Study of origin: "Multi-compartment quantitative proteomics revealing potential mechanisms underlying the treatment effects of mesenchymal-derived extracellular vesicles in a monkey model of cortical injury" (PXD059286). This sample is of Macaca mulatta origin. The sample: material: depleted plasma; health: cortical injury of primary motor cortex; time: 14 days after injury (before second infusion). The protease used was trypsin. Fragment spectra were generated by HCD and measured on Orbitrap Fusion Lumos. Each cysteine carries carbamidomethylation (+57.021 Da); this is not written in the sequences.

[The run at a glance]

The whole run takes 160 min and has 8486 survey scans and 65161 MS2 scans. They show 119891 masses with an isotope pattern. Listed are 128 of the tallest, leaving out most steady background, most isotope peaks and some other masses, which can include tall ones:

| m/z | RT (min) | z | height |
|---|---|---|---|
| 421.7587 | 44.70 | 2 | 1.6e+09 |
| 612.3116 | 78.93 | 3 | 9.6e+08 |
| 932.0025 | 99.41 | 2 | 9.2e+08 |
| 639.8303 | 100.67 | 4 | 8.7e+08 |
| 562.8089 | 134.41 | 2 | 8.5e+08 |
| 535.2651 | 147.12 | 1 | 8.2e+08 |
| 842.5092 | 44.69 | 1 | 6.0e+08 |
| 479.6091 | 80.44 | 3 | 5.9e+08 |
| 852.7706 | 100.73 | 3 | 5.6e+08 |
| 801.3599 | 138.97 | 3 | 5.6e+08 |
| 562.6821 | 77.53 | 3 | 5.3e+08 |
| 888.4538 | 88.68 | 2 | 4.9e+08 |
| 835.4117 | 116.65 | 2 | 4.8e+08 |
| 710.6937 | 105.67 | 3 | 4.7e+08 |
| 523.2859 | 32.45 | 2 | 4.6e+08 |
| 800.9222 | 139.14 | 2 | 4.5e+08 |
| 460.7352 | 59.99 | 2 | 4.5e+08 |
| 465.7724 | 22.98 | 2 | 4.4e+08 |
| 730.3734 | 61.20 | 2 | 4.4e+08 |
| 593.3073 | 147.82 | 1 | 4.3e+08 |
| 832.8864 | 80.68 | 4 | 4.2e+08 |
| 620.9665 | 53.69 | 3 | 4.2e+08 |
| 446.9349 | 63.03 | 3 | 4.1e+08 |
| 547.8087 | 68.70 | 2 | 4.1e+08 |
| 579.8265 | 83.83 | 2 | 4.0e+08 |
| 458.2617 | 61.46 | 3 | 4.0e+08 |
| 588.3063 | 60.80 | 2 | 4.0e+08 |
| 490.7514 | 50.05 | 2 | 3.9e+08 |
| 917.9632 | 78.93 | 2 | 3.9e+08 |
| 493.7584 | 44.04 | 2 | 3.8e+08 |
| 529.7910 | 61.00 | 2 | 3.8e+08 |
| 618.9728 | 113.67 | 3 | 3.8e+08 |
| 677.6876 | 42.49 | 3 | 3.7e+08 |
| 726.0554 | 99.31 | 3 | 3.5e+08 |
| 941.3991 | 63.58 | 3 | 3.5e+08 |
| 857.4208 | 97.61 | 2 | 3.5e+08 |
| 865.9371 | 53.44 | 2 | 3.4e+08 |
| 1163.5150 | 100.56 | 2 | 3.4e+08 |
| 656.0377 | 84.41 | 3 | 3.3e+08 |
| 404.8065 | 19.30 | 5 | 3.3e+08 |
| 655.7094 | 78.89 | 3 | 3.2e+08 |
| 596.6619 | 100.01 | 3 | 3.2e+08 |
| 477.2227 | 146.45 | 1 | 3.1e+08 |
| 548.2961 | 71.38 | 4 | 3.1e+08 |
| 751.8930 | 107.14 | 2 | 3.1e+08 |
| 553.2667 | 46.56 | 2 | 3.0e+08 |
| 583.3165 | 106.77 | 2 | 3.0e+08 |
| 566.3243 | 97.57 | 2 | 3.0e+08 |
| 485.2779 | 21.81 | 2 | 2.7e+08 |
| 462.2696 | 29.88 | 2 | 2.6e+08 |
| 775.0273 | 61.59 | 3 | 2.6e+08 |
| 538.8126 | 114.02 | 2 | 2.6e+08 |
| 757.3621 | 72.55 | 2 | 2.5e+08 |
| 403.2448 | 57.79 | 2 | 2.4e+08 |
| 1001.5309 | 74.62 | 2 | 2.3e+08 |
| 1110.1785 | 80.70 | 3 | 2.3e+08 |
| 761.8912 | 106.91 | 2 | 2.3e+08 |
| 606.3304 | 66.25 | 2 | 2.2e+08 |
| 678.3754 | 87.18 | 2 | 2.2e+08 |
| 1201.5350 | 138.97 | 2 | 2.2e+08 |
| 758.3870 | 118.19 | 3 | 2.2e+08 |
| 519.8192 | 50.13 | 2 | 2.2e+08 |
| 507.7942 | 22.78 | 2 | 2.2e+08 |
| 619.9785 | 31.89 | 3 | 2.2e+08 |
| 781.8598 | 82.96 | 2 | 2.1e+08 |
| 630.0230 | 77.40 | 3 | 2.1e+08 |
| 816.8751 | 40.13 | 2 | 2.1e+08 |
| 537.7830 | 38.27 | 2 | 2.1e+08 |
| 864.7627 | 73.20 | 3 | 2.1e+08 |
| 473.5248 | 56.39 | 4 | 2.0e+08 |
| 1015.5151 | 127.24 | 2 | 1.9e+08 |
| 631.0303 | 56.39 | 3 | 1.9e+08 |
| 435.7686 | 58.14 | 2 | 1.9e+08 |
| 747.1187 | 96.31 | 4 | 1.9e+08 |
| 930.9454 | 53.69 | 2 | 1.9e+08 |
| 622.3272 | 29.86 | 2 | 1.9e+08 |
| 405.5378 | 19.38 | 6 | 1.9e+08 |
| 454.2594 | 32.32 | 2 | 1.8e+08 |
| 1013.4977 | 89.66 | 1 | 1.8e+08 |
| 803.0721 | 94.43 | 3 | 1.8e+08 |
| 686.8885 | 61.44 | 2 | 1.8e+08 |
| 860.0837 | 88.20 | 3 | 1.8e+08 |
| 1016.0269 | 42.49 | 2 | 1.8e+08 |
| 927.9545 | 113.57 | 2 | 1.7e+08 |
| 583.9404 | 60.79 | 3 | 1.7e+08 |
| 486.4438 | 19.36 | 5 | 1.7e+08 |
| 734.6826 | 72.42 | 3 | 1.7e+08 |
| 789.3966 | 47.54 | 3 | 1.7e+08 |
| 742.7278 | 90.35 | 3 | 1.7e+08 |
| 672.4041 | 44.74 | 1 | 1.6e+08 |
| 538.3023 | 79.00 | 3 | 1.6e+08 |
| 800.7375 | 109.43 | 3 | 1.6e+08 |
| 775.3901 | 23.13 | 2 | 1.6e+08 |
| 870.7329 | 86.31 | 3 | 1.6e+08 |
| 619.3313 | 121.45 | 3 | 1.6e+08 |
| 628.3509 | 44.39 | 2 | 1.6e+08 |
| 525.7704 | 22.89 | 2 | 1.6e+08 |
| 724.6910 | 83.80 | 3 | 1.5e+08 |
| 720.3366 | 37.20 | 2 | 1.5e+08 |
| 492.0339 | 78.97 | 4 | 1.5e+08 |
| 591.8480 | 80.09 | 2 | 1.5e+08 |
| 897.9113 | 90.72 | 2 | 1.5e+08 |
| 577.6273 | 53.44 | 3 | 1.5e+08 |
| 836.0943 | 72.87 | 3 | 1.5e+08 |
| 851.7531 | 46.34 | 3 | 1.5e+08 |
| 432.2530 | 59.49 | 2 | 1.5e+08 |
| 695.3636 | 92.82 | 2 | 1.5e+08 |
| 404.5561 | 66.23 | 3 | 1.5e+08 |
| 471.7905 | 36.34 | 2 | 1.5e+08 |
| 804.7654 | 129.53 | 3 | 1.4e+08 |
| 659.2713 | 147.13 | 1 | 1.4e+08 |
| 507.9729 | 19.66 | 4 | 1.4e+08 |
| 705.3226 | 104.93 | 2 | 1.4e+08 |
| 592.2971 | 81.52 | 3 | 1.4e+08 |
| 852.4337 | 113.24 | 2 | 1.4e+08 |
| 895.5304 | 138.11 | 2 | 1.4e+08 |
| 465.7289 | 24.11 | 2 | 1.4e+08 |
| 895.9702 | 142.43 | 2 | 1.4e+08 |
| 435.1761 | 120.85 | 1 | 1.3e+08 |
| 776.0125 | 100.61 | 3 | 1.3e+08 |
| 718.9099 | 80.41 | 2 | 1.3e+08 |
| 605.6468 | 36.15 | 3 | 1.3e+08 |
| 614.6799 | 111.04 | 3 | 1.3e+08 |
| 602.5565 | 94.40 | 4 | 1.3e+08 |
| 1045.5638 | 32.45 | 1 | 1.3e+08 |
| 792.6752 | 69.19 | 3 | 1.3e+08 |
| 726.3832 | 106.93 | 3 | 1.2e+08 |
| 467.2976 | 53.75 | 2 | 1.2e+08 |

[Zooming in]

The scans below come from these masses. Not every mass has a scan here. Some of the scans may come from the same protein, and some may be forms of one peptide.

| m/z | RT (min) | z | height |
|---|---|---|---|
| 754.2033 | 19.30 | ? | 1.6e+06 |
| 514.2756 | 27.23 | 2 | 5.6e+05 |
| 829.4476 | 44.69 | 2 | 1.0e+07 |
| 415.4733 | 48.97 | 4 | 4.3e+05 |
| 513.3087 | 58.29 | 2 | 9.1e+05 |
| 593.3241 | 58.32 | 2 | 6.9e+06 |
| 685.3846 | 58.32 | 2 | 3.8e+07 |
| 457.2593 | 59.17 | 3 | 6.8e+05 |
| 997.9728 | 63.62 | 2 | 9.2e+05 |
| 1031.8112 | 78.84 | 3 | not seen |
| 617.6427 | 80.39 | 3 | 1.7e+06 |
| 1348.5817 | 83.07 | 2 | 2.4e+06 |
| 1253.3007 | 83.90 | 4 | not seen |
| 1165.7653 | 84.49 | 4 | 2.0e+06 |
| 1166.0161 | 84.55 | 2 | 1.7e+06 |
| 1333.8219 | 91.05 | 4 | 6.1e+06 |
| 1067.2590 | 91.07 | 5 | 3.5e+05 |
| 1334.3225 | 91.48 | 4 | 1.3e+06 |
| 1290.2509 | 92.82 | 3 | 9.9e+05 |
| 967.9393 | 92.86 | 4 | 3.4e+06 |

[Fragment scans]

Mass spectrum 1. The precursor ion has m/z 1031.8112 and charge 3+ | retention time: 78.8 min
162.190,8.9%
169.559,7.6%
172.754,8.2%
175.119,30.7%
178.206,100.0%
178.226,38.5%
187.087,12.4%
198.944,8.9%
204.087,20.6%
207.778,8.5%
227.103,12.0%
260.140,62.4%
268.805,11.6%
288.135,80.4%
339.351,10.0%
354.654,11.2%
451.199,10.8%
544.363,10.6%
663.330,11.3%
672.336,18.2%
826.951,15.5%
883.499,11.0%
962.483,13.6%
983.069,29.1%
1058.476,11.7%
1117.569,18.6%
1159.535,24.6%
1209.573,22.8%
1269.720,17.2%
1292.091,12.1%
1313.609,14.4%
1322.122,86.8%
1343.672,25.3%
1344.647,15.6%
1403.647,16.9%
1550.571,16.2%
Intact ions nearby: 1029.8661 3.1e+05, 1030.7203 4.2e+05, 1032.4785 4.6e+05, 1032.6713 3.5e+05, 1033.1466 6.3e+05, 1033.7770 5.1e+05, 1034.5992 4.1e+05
Annotated peaks: 175.119 [y1+ +R], 544.363 [y5+], 1117.569 [y10+], 1343.672 [y12+ +PE], 672.336 [y12++], 1159.535 [y19++], 1322.122 [y22++ +PEV], 1403.647 [y23++ +Y], 288.135 [b2+ +TW], 451.199 [b3+ +Y], 883.499 [y8-NH3+], 663.330 [y12-H2O++], 1313.609 [y22-NH3++], 260.140 [a2+], 227.103 [int. PE]
Likeliest peptide: TWYPEVPRCEW(+15.99)ETPEGCEQVLAGKR, probability 35% or TWYPEVP(+15.99)RCEWETPEGCEQVLAGKR, probability 5%
From: C4b-binding protein alpha chain (EGK_01711, G7MEQ0), if the peptide is right

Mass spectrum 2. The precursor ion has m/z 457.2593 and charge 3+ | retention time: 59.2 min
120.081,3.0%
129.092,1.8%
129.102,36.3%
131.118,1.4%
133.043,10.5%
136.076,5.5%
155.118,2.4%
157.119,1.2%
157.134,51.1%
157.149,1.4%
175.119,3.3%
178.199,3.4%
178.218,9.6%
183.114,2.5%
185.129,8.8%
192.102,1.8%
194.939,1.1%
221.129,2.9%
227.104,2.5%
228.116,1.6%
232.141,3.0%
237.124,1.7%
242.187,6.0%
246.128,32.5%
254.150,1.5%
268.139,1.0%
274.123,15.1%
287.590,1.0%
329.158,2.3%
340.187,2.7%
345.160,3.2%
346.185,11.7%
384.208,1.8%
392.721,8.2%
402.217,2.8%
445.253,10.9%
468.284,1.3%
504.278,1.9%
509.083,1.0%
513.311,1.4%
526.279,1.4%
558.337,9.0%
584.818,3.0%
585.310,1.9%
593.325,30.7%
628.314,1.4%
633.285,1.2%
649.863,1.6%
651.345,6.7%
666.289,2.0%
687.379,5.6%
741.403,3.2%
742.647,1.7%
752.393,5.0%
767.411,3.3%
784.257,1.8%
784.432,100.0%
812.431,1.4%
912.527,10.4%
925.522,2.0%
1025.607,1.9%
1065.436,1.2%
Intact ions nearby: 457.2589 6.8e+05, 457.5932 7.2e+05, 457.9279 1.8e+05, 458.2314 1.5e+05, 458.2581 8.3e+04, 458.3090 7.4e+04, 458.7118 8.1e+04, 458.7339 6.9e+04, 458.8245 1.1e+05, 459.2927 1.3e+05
Annotated peaks: 175.119 [y1+ +R], 232.141 [y2+ +G], 346.185 [y3+ +N], 445.253 [y4+ +V], 558.337 [y5+ +L], 687.379 [y6+ +E], 784.432 [y7+ +P], 392.721 [y7++], 912.527 [y8+ +K], 1025.607 [y9+ +L], 513.311 [y9++], 593.325 [y10++ +C], 649.863 [y11++ +L], 185.129 [b2+ +AL], 345.160 [b3+ +C], 812.431 [b7+], 925.522 [b8+ +L], 329.158 [y3-NH3+], 767.411 [y7-NH3+], 384.208 [y7-NH3++], 584.818 [y10-NH3++], 157.134 [a2+], 227.104 [int. PE], 242.187 [int. LK], 246.128 [int. LC-CO], 274.123 [int. LC], 340.187 [int. PEL], 402.217 [int. CLK], 468.284 [int. LKPE], 133.043 [immonium C(cam)]
Likeliest peptide: ALCLKPELVNGR, probability 50% or ALCLKPEIVNGR, probability 50%
From: C4b-binding protein alpha chain (EGK_01711, G7MEQ0)

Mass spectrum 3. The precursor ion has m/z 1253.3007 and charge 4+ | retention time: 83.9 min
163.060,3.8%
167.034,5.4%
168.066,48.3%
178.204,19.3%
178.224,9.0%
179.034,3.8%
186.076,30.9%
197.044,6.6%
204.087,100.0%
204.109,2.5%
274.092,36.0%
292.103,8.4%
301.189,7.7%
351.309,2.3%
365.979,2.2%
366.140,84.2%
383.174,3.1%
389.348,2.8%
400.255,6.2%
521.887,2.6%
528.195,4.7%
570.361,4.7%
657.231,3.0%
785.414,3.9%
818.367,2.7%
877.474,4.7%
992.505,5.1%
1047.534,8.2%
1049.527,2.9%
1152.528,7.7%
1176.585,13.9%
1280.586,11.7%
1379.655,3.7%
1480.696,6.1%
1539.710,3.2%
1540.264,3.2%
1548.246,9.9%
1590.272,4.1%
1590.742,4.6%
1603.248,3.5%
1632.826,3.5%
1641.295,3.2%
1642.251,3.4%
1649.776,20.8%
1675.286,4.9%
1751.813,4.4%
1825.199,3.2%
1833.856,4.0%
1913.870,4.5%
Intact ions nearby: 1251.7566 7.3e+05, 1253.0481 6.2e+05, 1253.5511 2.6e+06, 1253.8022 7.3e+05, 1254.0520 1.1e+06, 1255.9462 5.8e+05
Annotated peaks: 301.189 [y3+ +GPK], 400.255 [y4+ +V], 570.361 [y6+ +GI], 877.474 [y9+ +SGY], 992.505 [y10+ +D], 1152.528 [y11+ +C], 1280.586 [y12+ +Q], 1379.655 [y13+ +V], 1480.696 [y14+ +T], 785.414 [b7+], 1047.534 [b9+ +YV], 1176.585 [b10+ +E], 168.066 [HexNAc-2H2O oxonium], 186.076 [HexNAc-H2O oxonium], 204.087 [HexNAc oxonium], 274.092 [NeuAc-H2O oxonium], 292.103 [NeuAc oxonium], 366.140 [HexHexNAc oxonium], 528.195 [Hex2HexNAc oxonium], 657.231 [HexHexNAcNeuAc oxonium], 1548.246 [Y0++], 1649.776 [Y1++]
Likeliest peptide: LSVDKNQYVEPEN(+1913.68)VTVQCDSGYGIVGPK selected as M+1, probability 90%
From: C4b-binding protein alpha chain (EGK_01711, G7MEQ0)

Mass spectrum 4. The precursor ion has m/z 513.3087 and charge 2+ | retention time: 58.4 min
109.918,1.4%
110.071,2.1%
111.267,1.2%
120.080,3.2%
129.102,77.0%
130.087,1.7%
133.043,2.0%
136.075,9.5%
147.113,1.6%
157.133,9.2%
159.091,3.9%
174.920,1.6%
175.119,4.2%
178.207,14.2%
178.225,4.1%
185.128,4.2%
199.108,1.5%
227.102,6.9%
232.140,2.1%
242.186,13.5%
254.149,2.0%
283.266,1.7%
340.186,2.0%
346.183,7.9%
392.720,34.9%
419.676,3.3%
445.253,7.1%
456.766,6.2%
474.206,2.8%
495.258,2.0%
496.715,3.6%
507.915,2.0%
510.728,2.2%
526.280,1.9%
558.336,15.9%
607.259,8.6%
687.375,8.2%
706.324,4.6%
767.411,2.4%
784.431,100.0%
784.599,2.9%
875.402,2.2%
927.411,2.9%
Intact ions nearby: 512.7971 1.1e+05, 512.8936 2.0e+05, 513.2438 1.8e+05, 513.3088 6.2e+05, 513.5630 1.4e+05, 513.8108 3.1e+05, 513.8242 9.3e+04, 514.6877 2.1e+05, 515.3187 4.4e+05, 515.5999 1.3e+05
Annotated peaks: 175.119 [y1+ +R], 232.140 [y2+ +G], 346.183 [y3+ +N], 445.253 [y4+ +V], 558.336 [y5+ +L], 687.375 [y6+ +E], 784.431 [y7+ +P], 392.720 [y7++], 456.766 [y8++ +K], 242.186 [b2+ +LK], 767.411 [y7-NH3+], 199.108 [int. PE-CO], 227.102 [int. PE], 340.186 [int. PEL]
Likeliest peptide: LKPELVNGR, probability 50% or LKPEIVNGR, probability 50%
From: C4b-binding protein alpha chain (EGK_01711, G7MEQ0)

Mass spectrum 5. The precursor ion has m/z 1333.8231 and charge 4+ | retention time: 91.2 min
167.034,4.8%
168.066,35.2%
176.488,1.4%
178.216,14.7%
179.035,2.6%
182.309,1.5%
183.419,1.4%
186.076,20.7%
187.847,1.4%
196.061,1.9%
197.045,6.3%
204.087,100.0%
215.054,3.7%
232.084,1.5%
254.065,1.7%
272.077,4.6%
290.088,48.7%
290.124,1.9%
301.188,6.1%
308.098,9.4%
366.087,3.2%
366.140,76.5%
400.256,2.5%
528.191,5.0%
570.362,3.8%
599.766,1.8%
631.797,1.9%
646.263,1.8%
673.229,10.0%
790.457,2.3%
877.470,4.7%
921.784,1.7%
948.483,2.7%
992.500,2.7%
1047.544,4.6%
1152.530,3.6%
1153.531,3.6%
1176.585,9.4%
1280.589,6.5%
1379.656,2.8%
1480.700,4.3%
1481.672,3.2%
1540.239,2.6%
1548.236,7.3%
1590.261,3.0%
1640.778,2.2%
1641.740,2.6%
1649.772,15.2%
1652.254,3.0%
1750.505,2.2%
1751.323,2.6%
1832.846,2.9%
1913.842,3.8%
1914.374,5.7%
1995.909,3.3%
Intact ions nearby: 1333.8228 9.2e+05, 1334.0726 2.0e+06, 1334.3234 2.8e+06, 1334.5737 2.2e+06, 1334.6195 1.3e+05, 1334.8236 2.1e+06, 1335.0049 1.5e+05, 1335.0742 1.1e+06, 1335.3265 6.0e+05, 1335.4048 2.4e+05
Annotated peaks: 301.188 [y3+ +GPK], 400.256 [y4+ +V], 570.362 [y6+ +GI], 877.470 [y9+ +SGY], 992.500 [y10+ +D], 1152.530 [y11+ +C], 1280.589 [y12+ +Q], 1379.656 [y13+ +V], 1480.700 [y14+ +T], 948.483 [b8+], 1047.544 [b9+ +V], 1176.585 [b10+ +E], 1153.531 [b20++], 631.797 [y12-H2O++], 168.066 [HexNAc-2H2O oxonium], 186.076 [HexNAc-H2O oxonium], 204.087 [HexNAc oxonium], 290.088 [NeuGc-H2O oxonium], 308.098 [NeuGc oxonium], 366.140 [HexHexNAc oxonium], 528.191 [Hex2HexNAc oxonium], 1548.236 [Y0++], 1649.772 [Y1++], 1751.323 [Y2++]
Likeliest peptide: LSVDKNQYVEPEN(+2236.76)VTVQCDSGYGIVGPK, probability 90%
From: C4b-binding protein alpha chain (EGK_01711, G7MEQ0)

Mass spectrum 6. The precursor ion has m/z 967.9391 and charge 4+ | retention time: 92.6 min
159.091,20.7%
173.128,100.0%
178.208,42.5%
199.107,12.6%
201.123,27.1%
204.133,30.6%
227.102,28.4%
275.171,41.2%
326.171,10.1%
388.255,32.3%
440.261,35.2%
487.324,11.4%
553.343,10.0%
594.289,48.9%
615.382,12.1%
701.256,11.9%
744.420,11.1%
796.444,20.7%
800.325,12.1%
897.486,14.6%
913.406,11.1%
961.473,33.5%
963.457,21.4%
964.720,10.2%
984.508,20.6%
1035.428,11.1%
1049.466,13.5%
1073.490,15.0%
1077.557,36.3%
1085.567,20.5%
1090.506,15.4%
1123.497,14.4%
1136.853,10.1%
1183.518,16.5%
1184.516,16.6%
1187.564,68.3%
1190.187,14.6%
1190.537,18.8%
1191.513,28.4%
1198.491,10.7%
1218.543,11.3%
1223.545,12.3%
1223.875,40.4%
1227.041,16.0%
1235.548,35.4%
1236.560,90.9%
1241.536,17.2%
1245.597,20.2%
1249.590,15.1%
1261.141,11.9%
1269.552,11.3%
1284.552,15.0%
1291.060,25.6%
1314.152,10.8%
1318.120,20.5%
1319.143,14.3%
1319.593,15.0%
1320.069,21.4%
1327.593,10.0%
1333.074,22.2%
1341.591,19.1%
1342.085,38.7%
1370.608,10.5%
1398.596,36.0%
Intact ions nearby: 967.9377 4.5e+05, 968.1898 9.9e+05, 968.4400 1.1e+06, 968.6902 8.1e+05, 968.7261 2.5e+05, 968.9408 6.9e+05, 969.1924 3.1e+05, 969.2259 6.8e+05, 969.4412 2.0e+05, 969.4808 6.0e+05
Annotated peaks: 204.133 [y2+ +GK], 275.171 [y3+ +A], 388.255 [y4+ +L], 487.324 [y5+ +V], 615.382 [y6+ +Q], 744.420 [y7+ +E], 961.473 [y9+ +GC], 1090.506 [y10+ +E], 1187.564 [y11+ +P], 594.289 [y11++], 1073.490 [y18++], 1223.545 [y30+++], 201.123 [b2+ +SI], 1049.466 [b9+], 1235.548 [b10+ +W], 1398.596 [b11+ +Y], 1291.060 [b20++], 1341.591 [b21++ +T], 1241.536 [b31+++], 1333.074 [b21-NH3++], 173.128 [a2+], 1370.608 [a11+], 199.107 [int. TP], 227.102 [int. PE], 326.171 [int. PEV], 701.256 [int. PEGCEQ], 159.091 [immonium W], 1223.875 [y30+++ M+1], 1342.085 [b21++ M+1]
Likeliest peptide: SITCSENRTWYPEVPRCEWETPEGCEQVLAGK, probability 99%
From: C4b-binding protein alpha chain (EGK_01711, G7MEQ0)

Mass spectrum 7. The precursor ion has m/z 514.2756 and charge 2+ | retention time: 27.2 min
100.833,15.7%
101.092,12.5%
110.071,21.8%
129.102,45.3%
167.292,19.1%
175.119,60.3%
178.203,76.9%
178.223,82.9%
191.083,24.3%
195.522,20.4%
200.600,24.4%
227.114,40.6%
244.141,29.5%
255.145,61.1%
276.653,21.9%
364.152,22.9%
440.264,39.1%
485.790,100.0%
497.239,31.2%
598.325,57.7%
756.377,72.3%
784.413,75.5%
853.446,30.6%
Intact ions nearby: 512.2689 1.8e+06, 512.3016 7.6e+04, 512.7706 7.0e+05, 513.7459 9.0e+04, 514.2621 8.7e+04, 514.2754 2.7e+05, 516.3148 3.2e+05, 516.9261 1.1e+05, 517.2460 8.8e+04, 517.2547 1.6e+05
Annotated peaks: 175.119 [y1+ +R], 440.264 [y4+ +PAP], 598.325 [y6+ +SA], 784.413 [y7+ +W], 244.141 [b2+ +SR], 756.377 [b7+], 853.446 [b8+ +P], 255.145 [y2-NH3+], 227.114 [b2-NH3+]
Likeliest peptide: SRWSAPAPR, probability 99%
From: C4b-binding protein alpha chain (EGK_01711, G7MEQ0)

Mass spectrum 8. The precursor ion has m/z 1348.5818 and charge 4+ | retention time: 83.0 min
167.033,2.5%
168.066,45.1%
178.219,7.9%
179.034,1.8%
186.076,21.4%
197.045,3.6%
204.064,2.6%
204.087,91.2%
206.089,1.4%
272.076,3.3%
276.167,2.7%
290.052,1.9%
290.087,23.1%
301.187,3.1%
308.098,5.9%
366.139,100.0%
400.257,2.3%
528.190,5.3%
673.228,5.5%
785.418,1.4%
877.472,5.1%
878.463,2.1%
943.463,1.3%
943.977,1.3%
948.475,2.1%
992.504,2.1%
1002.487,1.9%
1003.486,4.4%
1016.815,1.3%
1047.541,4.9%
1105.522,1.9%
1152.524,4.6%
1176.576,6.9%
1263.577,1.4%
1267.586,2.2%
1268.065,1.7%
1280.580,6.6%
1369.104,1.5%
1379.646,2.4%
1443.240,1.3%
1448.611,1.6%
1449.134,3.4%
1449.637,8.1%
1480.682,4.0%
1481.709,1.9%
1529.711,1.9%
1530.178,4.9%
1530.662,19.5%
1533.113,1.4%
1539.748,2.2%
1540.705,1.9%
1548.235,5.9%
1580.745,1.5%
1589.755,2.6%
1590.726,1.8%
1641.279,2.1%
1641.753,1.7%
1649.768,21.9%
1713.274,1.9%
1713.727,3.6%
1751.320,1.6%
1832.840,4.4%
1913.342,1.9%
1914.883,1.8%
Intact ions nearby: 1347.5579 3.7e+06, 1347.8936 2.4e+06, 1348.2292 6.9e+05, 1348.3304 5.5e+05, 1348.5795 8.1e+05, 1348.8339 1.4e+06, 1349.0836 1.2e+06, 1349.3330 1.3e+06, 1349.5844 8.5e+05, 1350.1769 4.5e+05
Annotated peaks: 301.187 [y3+ +GPK], 400.257 [y4+ +V], 877.472 [y9+], 992.504 [y10+ +D], 1152.524 [y11+ +C], 1280.580 [y12+ +Q], 1379.646 [y13+ +V], 1480.682 [y14+ +T], 785.418 [b7+], 948.475 [b8+ +Y], 1047.541 [b9+ +V], 1176.576 [b10+ +E], 1263.577 [b22++], 168.066 [HexNAc-2H2O oxonium], 186.076 [HexNAc-H2O oxonium], 204.087 [HexNAc oxonium], 290.087 [NeuGc-H2O oxonium], 308.098 [NeuGc oxonium], 366.139 [HexHexNAc oxonium], 528.190 [Hex2HexNAc oxonium], 1548.235 [Y0++], 1649.768 [Y1++], 1751.320 [Y2++]
Likeliest peptide: LSVDKNQYVEPEN(+2294.80)VTVQCDSGYGIVGPK selected as M+1, probability 90%
From: C4b-binding protein alpha chain (EGK_01711, G7MEQ0)

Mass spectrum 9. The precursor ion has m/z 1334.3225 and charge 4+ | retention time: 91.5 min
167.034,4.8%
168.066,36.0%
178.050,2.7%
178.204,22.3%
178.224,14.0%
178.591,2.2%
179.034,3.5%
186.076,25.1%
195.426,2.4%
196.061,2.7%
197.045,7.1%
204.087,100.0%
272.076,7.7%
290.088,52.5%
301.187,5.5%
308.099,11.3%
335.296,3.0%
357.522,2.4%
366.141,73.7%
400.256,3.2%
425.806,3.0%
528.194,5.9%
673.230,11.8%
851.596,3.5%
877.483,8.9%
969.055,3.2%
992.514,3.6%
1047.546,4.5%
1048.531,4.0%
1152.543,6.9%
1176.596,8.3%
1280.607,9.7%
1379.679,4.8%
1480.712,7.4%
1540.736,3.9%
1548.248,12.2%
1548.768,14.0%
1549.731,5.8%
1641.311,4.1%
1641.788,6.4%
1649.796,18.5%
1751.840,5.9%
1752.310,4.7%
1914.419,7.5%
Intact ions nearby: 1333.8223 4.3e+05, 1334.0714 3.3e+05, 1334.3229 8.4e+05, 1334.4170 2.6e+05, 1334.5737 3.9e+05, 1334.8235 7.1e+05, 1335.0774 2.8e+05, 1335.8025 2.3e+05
Annotated peaks: 301.187 [y3+ +GPK], 400.256 [y4+ +V], 877.483 [y9+], 992.514 [y10+ +D], 1152.543 [y11+ +C], 1280.607 [y12+ +Q], 1379.679 [y13+ +V], 1480.712 [y14+ +T], 1047.546 [b9+], 1176.596 [b10+ +E], 168.066 [HexNAc-2H2O oxonium], 186.076 [HexNAc-H2O oxonium], 204.087 [HexNAc oxonium], 290.088 [NeuGc-H2O oxonium], 308.099 [NeuGc oxonium], 366.141 [HexHexNAc oxonium], 528.194 [Hex2HexNAc oxonium], 1548.248 [Y0++], 1649.796 [Y1++]
Likeliest peptide: LSVDKNQYVEPEN(+2236.76)VTVQCDSGYGIVGPK selected as M+2, probability 90%
From: C4b-binding protein alpha chain (EGK_01711, G7MEQ0)

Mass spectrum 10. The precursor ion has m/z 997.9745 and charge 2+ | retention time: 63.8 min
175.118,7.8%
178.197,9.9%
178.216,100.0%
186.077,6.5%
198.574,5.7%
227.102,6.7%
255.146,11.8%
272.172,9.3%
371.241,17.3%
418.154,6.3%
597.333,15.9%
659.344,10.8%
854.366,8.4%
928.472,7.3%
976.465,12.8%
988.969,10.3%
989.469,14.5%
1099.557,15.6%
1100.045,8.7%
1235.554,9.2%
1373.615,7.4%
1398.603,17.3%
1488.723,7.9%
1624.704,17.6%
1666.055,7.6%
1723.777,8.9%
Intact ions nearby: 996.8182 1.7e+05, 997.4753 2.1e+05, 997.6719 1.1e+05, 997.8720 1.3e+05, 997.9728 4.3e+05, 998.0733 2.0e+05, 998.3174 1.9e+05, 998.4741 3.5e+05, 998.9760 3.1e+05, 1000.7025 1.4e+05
Annotated peaks: 175.118 [y1+ +R], 272.172 [y2+ +P], 371.241 [y3+ +V], 597.333 [y5+ +PE], 659.344 [y10++], 1235.554 [b10+], 1398.603 [b11+ +Y], 1624.704 [b13+ +PE], 1723.777 [b14+ +V], 255.146 [y2-NH3+], 928.472 [y7-H2O+], 988.969 [precursor-H2O++], 989.469 [precursor-NH3++], 227.102 [int. PE]
Likeliest peptide: SITCSENRTWYPEVPR, probability 90%
From: C4b-binding protein alpha chain (EGK_01711, G7MEQ0)

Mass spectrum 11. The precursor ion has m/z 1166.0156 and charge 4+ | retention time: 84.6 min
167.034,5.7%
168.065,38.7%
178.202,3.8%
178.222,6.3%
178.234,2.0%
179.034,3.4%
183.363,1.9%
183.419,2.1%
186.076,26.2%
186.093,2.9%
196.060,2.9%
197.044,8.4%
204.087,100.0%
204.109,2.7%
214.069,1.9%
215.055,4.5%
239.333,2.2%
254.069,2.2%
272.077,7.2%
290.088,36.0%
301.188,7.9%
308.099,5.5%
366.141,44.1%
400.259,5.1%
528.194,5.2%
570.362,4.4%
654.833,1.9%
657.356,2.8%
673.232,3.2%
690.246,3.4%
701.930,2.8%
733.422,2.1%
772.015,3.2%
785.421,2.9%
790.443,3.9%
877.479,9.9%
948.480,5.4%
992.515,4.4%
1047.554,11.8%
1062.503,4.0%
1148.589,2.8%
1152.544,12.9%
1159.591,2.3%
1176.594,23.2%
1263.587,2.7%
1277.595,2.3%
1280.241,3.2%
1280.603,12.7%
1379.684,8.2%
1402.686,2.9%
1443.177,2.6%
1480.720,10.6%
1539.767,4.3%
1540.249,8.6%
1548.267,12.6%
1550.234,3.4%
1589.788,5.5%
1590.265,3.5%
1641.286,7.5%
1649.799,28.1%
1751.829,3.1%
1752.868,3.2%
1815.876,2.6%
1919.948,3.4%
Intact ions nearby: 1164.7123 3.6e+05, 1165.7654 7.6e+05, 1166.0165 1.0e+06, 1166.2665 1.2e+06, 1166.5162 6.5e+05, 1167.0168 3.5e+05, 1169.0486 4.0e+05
Annotated peaks: 301.188 [y3+ +GPK], 400.259 [y4+ +V], 570.362 [y6+ +GI], 733.422 [y7+ +Y], 790.443 [y8+ +G], 877.479 [y9+ +S], 992.515 [y10+ +D], 1152.544 [y11+ +C], 1280.603 [y12+ +Q], 1379.684 [y13+ +V], 1480.720 [y14+ +T], 1919.948 [y18+], 657.356 [b6+], 785.421 [b7+ +Q], 948.480 [b8+ +Y], 1047.554 [b9+ +V], 1176.594 [b10+ +E], 1402.686 [b12+ +PE], 1263.587 [b22++], 168.065 [HexNAc-2H2O oxonium], 186.076 [HexNAc-H2O oxonium], 204.087 [HexNAc oxonium], 290.088 [NeuGc-H2O oxonium], 308.099 [NeuGc oxonium], 366.141 [HexHexNAc oxonium], 528.194 [Hex2HexNAc oxonium], 1548.267 [Y0++], 1649.799 [Y1++]
Likeliest peptide: LSVDKNQYVEPEN(+1564.54)VTVQCDSGYGIVGPK selected as M+1, probability 90%
From: C4b-binding protein alpha chain (EGK_01711, G7MEQ0)

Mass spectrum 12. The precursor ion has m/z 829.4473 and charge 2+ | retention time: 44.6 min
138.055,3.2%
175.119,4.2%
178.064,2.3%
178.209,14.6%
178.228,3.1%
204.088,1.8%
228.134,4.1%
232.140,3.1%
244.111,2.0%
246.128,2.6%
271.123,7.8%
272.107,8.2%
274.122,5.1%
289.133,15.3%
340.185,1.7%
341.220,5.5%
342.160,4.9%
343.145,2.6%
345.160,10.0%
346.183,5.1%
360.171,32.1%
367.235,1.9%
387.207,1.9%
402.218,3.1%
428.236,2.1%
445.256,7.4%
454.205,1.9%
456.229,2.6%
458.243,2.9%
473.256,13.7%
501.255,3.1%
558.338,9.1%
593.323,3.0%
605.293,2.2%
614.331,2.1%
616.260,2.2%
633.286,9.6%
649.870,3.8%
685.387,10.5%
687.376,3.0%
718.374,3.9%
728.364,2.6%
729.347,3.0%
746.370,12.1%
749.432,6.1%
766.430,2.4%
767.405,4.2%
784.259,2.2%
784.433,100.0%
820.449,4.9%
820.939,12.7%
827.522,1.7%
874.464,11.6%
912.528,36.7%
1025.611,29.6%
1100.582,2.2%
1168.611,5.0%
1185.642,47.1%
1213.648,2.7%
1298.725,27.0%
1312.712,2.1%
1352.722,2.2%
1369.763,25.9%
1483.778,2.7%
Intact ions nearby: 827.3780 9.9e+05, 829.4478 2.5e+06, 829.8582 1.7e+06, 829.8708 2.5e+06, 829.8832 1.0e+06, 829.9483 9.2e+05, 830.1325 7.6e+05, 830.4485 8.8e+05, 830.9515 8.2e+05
Annotated peaks: 175.119 [y1+ +R], 232.140 [y2+ +G], 346.183 [y3+ +N], 445.256 [y4+ +V], 558.338 [y5+ +L], 687.376 [y6+ +E], 784.433 [y7+ +P], 912.528 [y8+ +K], 1025.611 [y9+ +L], 1185.642 [y10+ +C], 593.323 [y10++], 1298.725 [y11+ +L], 649.870 [y11++], 1369.763 [y12+ +A], 685.387 [y12++], 749.432 [y13++ +K], 289.133 [b2+ +CK], 360.171 [b3+ +A], 473.256 [b4+ +L], 633.286 [b5+ +C], 746.370 [b6+ +L], 874.464 [b7+ +K], 1213.648 [b10+ +PEL], 1312.712 [b11+ +V], 1483.778 [b13+ +NG], 766.430 [y7-H2O+], 767.405 [y7-NH3+], 1168.611 [y10-NH3+], 271.123 [b2-H2O+], 272.107 [b2-NH3+], 342.160 [b3-H2O+], 343.145 [b3-NH3+], 456.229 [b4-NH3+], 616.260 [b5-NH3+], 728.364 [b6-H2O+], 729.347 [b6-NH3+], 605.293 [a5+], 718.374 [a6+], 820.449 [precursor-H2O++], 820.939 [precursor-NH3++], 246.128 [int. LC-CO], 274.122 [int. LC], 340.185 [int. PEL], 345.160 [int. ALC], 387.207 [int. LCL], 402.218 [int. CLK], 458.243 [int. ALCL]
Likeliest peptide: CKALCLKPELVNGR, probability 50% or CKALCLKPEIVNGR, probability 50%
From: C4b-binding protein alpha chain (EGK_01711, G7MEQ0)

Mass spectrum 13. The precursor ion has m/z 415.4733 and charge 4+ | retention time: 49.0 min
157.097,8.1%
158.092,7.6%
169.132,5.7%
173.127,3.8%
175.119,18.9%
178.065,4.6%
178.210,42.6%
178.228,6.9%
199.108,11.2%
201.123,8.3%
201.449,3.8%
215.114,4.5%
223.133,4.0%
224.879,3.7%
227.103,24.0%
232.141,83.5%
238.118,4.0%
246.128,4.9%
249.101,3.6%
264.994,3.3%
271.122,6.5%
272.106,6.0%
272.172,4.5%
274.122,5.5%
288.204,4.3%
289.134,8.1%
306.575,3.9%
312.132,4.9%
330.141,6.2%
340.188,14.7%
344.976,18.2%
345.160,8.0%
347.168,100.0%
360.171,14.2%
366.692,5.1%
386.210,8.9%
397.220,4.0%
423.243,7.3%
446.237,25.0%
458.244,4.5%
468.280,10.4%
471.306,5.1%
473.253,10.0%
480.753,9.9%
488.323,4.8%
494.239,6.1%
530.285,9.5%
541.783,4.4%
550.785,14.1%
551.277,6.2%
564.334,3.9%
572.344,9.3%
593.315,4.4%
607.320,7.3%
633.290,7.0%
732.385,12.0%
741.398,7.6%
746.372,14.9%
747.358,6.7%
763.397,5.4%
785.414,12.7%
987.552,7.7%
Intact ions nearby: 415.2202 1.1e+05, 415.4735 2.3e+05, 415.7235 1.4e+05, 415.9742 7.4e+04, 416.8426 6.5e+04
Annotated peaks: 175.119 [y1+ +R], 232.141 [y2+ +G], 347.168 [y3+ +N(+0.98)], 446.237 [y4+ +V], 785.414 [y7+ +PEL], 289.134 [b2+ +CK], 360.171 [b3+ +A], 473.253 [b4+ +L], 633.290 [b5+ +C], 746.372 [b6+ +L], 550.785 [b9++ +KPE], 607.320 [b10++ +L], 158.092 [y1-NH3+], 215.114 [y2-NH3+], 330.141 [y3-NH3+], 271.122 [b2-H2O+], 272.106 [b2-NH3+], 541.783 [b9-H2O++], 199.108 [int. PE-CO], 227.103 [int. PE], 246.128 [int. LC-CO], 274.122 [int. LC], 340.188 [int. PEL], 345.160 [int. ALC], 458.244 [int. ALCL], 468.280 [int. LKPE]
Likeliest peptide: CKALCLKPELVN(+0.98)GR, probability 50% or CKALCLKPEIVN(+0.98)GR, probability 50%
From: C4b-binding protein alpha chain (EGK_01711, G7MEQ0)

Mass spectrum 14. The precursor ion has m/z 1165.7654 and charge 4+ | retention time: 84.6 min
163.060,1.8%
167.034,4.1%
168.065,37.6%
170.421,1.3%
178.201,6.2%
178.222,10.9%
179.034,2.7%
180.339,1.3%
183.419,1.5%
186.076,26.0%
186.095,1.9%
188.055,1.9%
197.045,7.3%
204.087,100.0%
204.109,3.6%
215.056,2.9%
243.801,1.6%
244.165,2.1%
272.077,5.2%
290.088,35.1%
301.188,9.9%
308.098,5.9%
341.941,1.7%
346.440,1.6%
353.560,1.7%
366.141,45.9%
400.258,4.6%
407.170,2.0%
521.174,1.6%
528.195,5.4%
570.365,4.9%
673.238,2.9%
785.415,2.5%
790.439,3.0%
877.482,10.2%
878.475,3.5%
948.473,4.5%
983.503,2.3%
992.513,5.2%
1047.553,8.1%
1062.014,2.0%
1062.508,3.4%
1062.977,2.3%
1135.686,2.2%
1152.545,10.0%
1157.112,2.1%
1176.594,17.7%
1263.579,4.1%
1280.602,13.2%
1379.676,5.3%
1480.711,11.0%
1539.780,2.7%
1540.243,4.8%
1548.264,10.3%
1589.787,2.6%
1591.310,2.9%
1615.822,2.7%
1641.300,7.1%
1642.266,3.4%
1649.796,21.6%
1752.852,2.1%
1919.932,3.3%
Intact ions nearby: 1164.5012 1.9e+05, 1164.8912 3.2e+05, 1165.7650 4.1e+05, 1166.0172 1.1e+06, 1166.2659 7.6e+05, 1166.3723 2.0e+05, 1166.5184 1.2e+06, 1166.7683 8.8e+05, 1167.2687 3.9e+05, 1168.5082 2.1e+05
Annotated peaks: 244.165 [y2+ +PK], 301.188 [y3+ +G], 400.258 [y4+ +V], 570.365 [y6+ +GI], 790.439 [y8+ +GY], 877.482 [y9+ +S], 992.513 [y10+ +D], 1152.545 [y11+ +C], 1280.602 [y12+ +Q], 1379.676 [y13+ +V], 1480.711 [y14+ +T], 1919.932 [y18+], 785.415 [b7+], 948.473 [b8+ +Y], 1047.553 [b9+ +V], 1176.594 [b10+ +E], 1615.822 [b14+], 1263.579 [b22++], 168.065 [HexNAc-2H2O oxonium], 186.076 [HexNAc-H2O oxonium], 204.087 [HexNAc oxonium], 290.088 [NeuGc-H2O oxonium], 308.098 [NeuGc oxonium], 366.141 [HexHexNAc oxonium], 528.195 [Hex2HexNAc oxonium], 1548.264 [Y0++], 1649.796 [Y1++]
Likeliest peptide: LSVDKNQYVEPEN(+1564.54)VTVQCDSGYGIVGPK, probability 90%
From: C4b-binding protein alpha chain (EGK_01711, G7MEQ0)

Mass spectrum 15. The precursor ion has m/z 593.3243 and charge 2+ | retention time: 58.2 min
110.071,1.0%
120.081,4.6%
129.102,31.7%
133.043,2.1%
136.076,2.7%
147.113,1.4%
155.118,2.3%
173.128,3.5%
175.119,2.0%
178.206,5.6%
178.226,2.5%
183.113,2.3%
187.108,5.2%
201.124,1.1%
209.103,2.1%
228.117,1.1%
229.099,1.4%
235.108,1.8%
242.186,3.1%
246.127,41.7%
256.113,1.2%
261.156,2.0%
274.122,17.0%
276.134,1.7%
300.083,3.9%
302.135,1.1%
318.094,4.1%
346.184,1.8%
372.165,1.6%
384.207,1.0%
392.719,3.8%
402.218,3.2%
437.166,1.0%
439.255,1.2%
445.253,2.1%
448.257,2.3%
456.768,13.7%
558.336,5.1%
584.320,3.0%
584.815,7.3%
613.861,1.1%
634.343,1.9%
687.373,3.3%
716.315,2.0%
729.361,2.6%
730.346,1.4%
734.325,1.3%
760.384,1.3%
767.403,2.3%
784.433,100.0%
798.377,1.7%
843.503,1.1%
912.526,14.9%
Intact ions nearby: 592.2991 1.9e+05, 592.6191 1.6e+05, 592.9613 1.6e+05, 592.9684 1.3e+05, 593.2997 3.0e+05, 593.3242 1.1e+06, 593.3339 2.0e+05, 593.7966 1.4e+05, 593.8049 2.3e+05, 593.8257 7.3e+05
Annotated peaks: 175.119 [y1+ +R], 346.184 [y3+ +NG], 445.253 [y4+ +V], 558.336 [y5+ +L], 687.373 [y6+ +E], 784.433 [y7+ +P], 392.719 [y7++], 912.526 [y8+ +K], 456.768 [y8++], 274.122 [b2+ +CL], 402.218 [b3+ +K], 767.403 [y7-NH3+], 448.257 [y8-NH3++], 256.113 [b2-H2O+], 384.207 [b3-H2O+], 133.043 [a1+], 246.127 [a2+], 584.320 [precursor-H2O++], 584.815 [precursor-NH3++], 242.186 [int. LK], 439.255 [int. PELV]
Likeliest peptide: CLKPELVNGR, probability 50% or CLKPEIVNGR, probability 50%
From: C4b-binding protein alpha chain (EGK_01711, G7MEQ0)

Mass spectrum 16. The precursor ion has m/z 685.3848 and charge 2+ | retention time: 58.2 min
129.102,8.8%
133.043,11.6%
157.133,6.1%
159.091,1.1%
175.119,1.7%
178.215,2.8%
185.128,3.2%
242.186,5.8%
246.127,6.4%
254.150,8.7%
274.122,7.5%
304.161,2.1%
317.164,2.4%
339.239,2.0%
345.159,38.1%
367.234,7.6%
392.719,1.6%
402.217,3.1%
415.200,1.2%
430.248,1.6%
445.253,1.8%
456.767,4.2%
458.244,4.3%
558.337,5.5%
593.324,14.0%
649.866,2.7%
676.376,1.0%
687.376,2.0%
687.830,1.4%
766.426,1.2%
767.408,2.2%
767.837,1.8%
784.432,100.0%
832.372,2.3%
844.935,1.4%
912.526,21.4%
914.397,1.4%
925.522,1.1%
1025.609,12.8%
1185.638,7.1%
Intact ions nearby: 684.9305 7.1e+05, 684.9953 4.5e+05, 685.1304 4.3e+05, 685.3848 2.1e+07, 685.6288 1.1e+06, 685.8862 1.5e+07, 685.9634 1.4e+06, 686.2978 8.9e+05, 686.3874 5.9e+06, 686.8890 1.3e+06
Annotated peaks: 175.119 [y1+ +R], 445.253 [y4+ +VNG], 558.337 [y5+ +L], 687.376 [y6+ +E], 784.432 [y7+ +P], 392.719 [y7++], 912.526 [y8+ +K], 456.767 [y8++], 1025.609 [y9+ +L], 1185.638 [y10+ +C], 593.324 [y10++], 649.866 [y11++ +L], 185.128 [b2+ +AL], 345.159 [b3+ +C], 458.244 [b4+ +L], 925.522 [b8+], 766.426 [y7-H2O+], 767.408 [y7-NH3+], 157.133 [a2+], 317.164 [a3+], 430.248 [a4+], 676.376 [precursor-H2O++], 242.186 [int. LK], 246.127 [int. LC-CO], 274.122 [int. LC], 339.239 [int. LKP], 402.217 [int. CLK], 133.043 [immonium C(cam)]
Likeliest peptide: ALCLKPELVNGR, probability 50% or ALCLKPEIVNGR, probability 50%
From: C4b-binding protein alpha chain (EGK_01711, G7MEQ0)

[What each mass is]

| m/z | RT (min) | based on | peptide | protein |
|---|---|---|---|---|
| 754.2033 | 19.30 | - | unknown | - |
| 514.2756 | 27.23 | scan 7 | SRWSAPAPR | C4b-binding protein alpha chain (G7MEQ0) |
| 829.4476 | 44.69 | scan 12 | CKALCLKPELVNGR (I or L uncertain) | C4b-binding protein alpha chain (G7MEQ0) |
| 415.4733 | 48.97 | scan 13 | CKALCLKPELVN(+0.98)GR (I or L uncertain) | C4b-binding protein alpha chain (G7MEQ0) |
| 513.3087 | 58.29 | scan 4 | LKPELVNGR (I or L uncertain) | C4b-binding protein alpha chain (G7MEQ0) |
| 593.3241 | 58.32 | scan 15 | CLKPELVNGR (I or L uncertain) | C4b-binding protein alpha chain (G7MEQ0) |
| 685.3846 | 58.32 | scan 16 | ALCLKPELVNGR (I or L uncertain) | C4b-binding protein alpha chain (G7MEQ0) |
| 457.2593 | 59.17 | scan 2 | ALCLKPELVNGR (I or L uncertain) | C4b-binding protein alpha chain (G7MEQ0) |
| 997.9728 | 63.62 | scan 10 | SITCSENRTWYPEVPR | C4b-binding protein alpha chain (G7MEQ0) |
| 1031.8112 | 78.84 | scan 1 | TWYPEVPRCEW(+15.99)ETPEGCEQVLAGKR (only a guess) | C4b-binding protein alpha chain (G7MEQ0), if the peptide is right |
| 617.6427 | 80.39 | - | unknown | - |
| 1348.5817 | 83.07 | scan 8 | LSVDKNQYVEPEN(+2294.80)VTVQCDSGYGIVGPK selected as M+1 | C4b-binding protein alpha chain (G7MEQ0) |
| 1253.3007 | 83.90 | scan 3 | LSVDKNQYVEPEN(+1913.68)VTVQCDSGYGIVGPK selected as M+1 | C4b-binding protein alpha chain (G7MEQ0) |
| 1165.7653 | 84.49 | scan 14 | LSVDKNQYVEPEN(+1564.54)VTVQCDSGYGIVGPK | C4b-binding protein alpha chain (G7MEQ0) |
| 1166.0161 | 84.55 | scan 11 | LSVDKNQYVEPEN(+1564.54)VTVQCDSGYGIVGPK selected as M+1 | C4b-binding protein alpha chain (G7MEQ0) |
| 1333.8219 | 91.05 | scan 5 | LSVDKNQYVEPEN(+2236.76)VTVQCDSGYGIVGPK | C4b-binding protein alpha chain (G7MEQ0) |
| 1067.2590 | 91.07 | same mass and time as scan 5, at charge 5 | LSVDKNQYVEPEN(+2236.76)VTVQCDSGYGIVGPK | C4b-binding protein alpha chain (G7MEQ0) |
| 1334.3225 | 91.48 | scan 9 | LSVDKNQYVEPEN(+2236.76)VTVQCDSGYGIVGPK selected as M+2 | C4b-binding protein alpha chain (G7MEQ0) |
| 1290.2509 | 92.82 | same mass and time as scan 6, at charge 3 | SITCSENRTWYPEVPRCEWETPEGCEQVLAGK | C4b-binding protein alpha chain (G7MEQ0) |
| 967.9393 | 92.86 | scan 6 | SITCSENRTWYPEVPRCEWETPEGCEQVLAGK | C4b-binding protein alpha chain (G7MEQ0) |

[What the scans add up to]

- Scans 2, 3, 4, 5, 6, 7, 8, 9, 10, 11, 12, 13, 14, 15 and 16: 8 peptides of C4b-binding protein alpha chain (EGK_01711, G7MEQ0). These scans cover residues 544-626 of its 670 residues. Scan 1 may belong here too.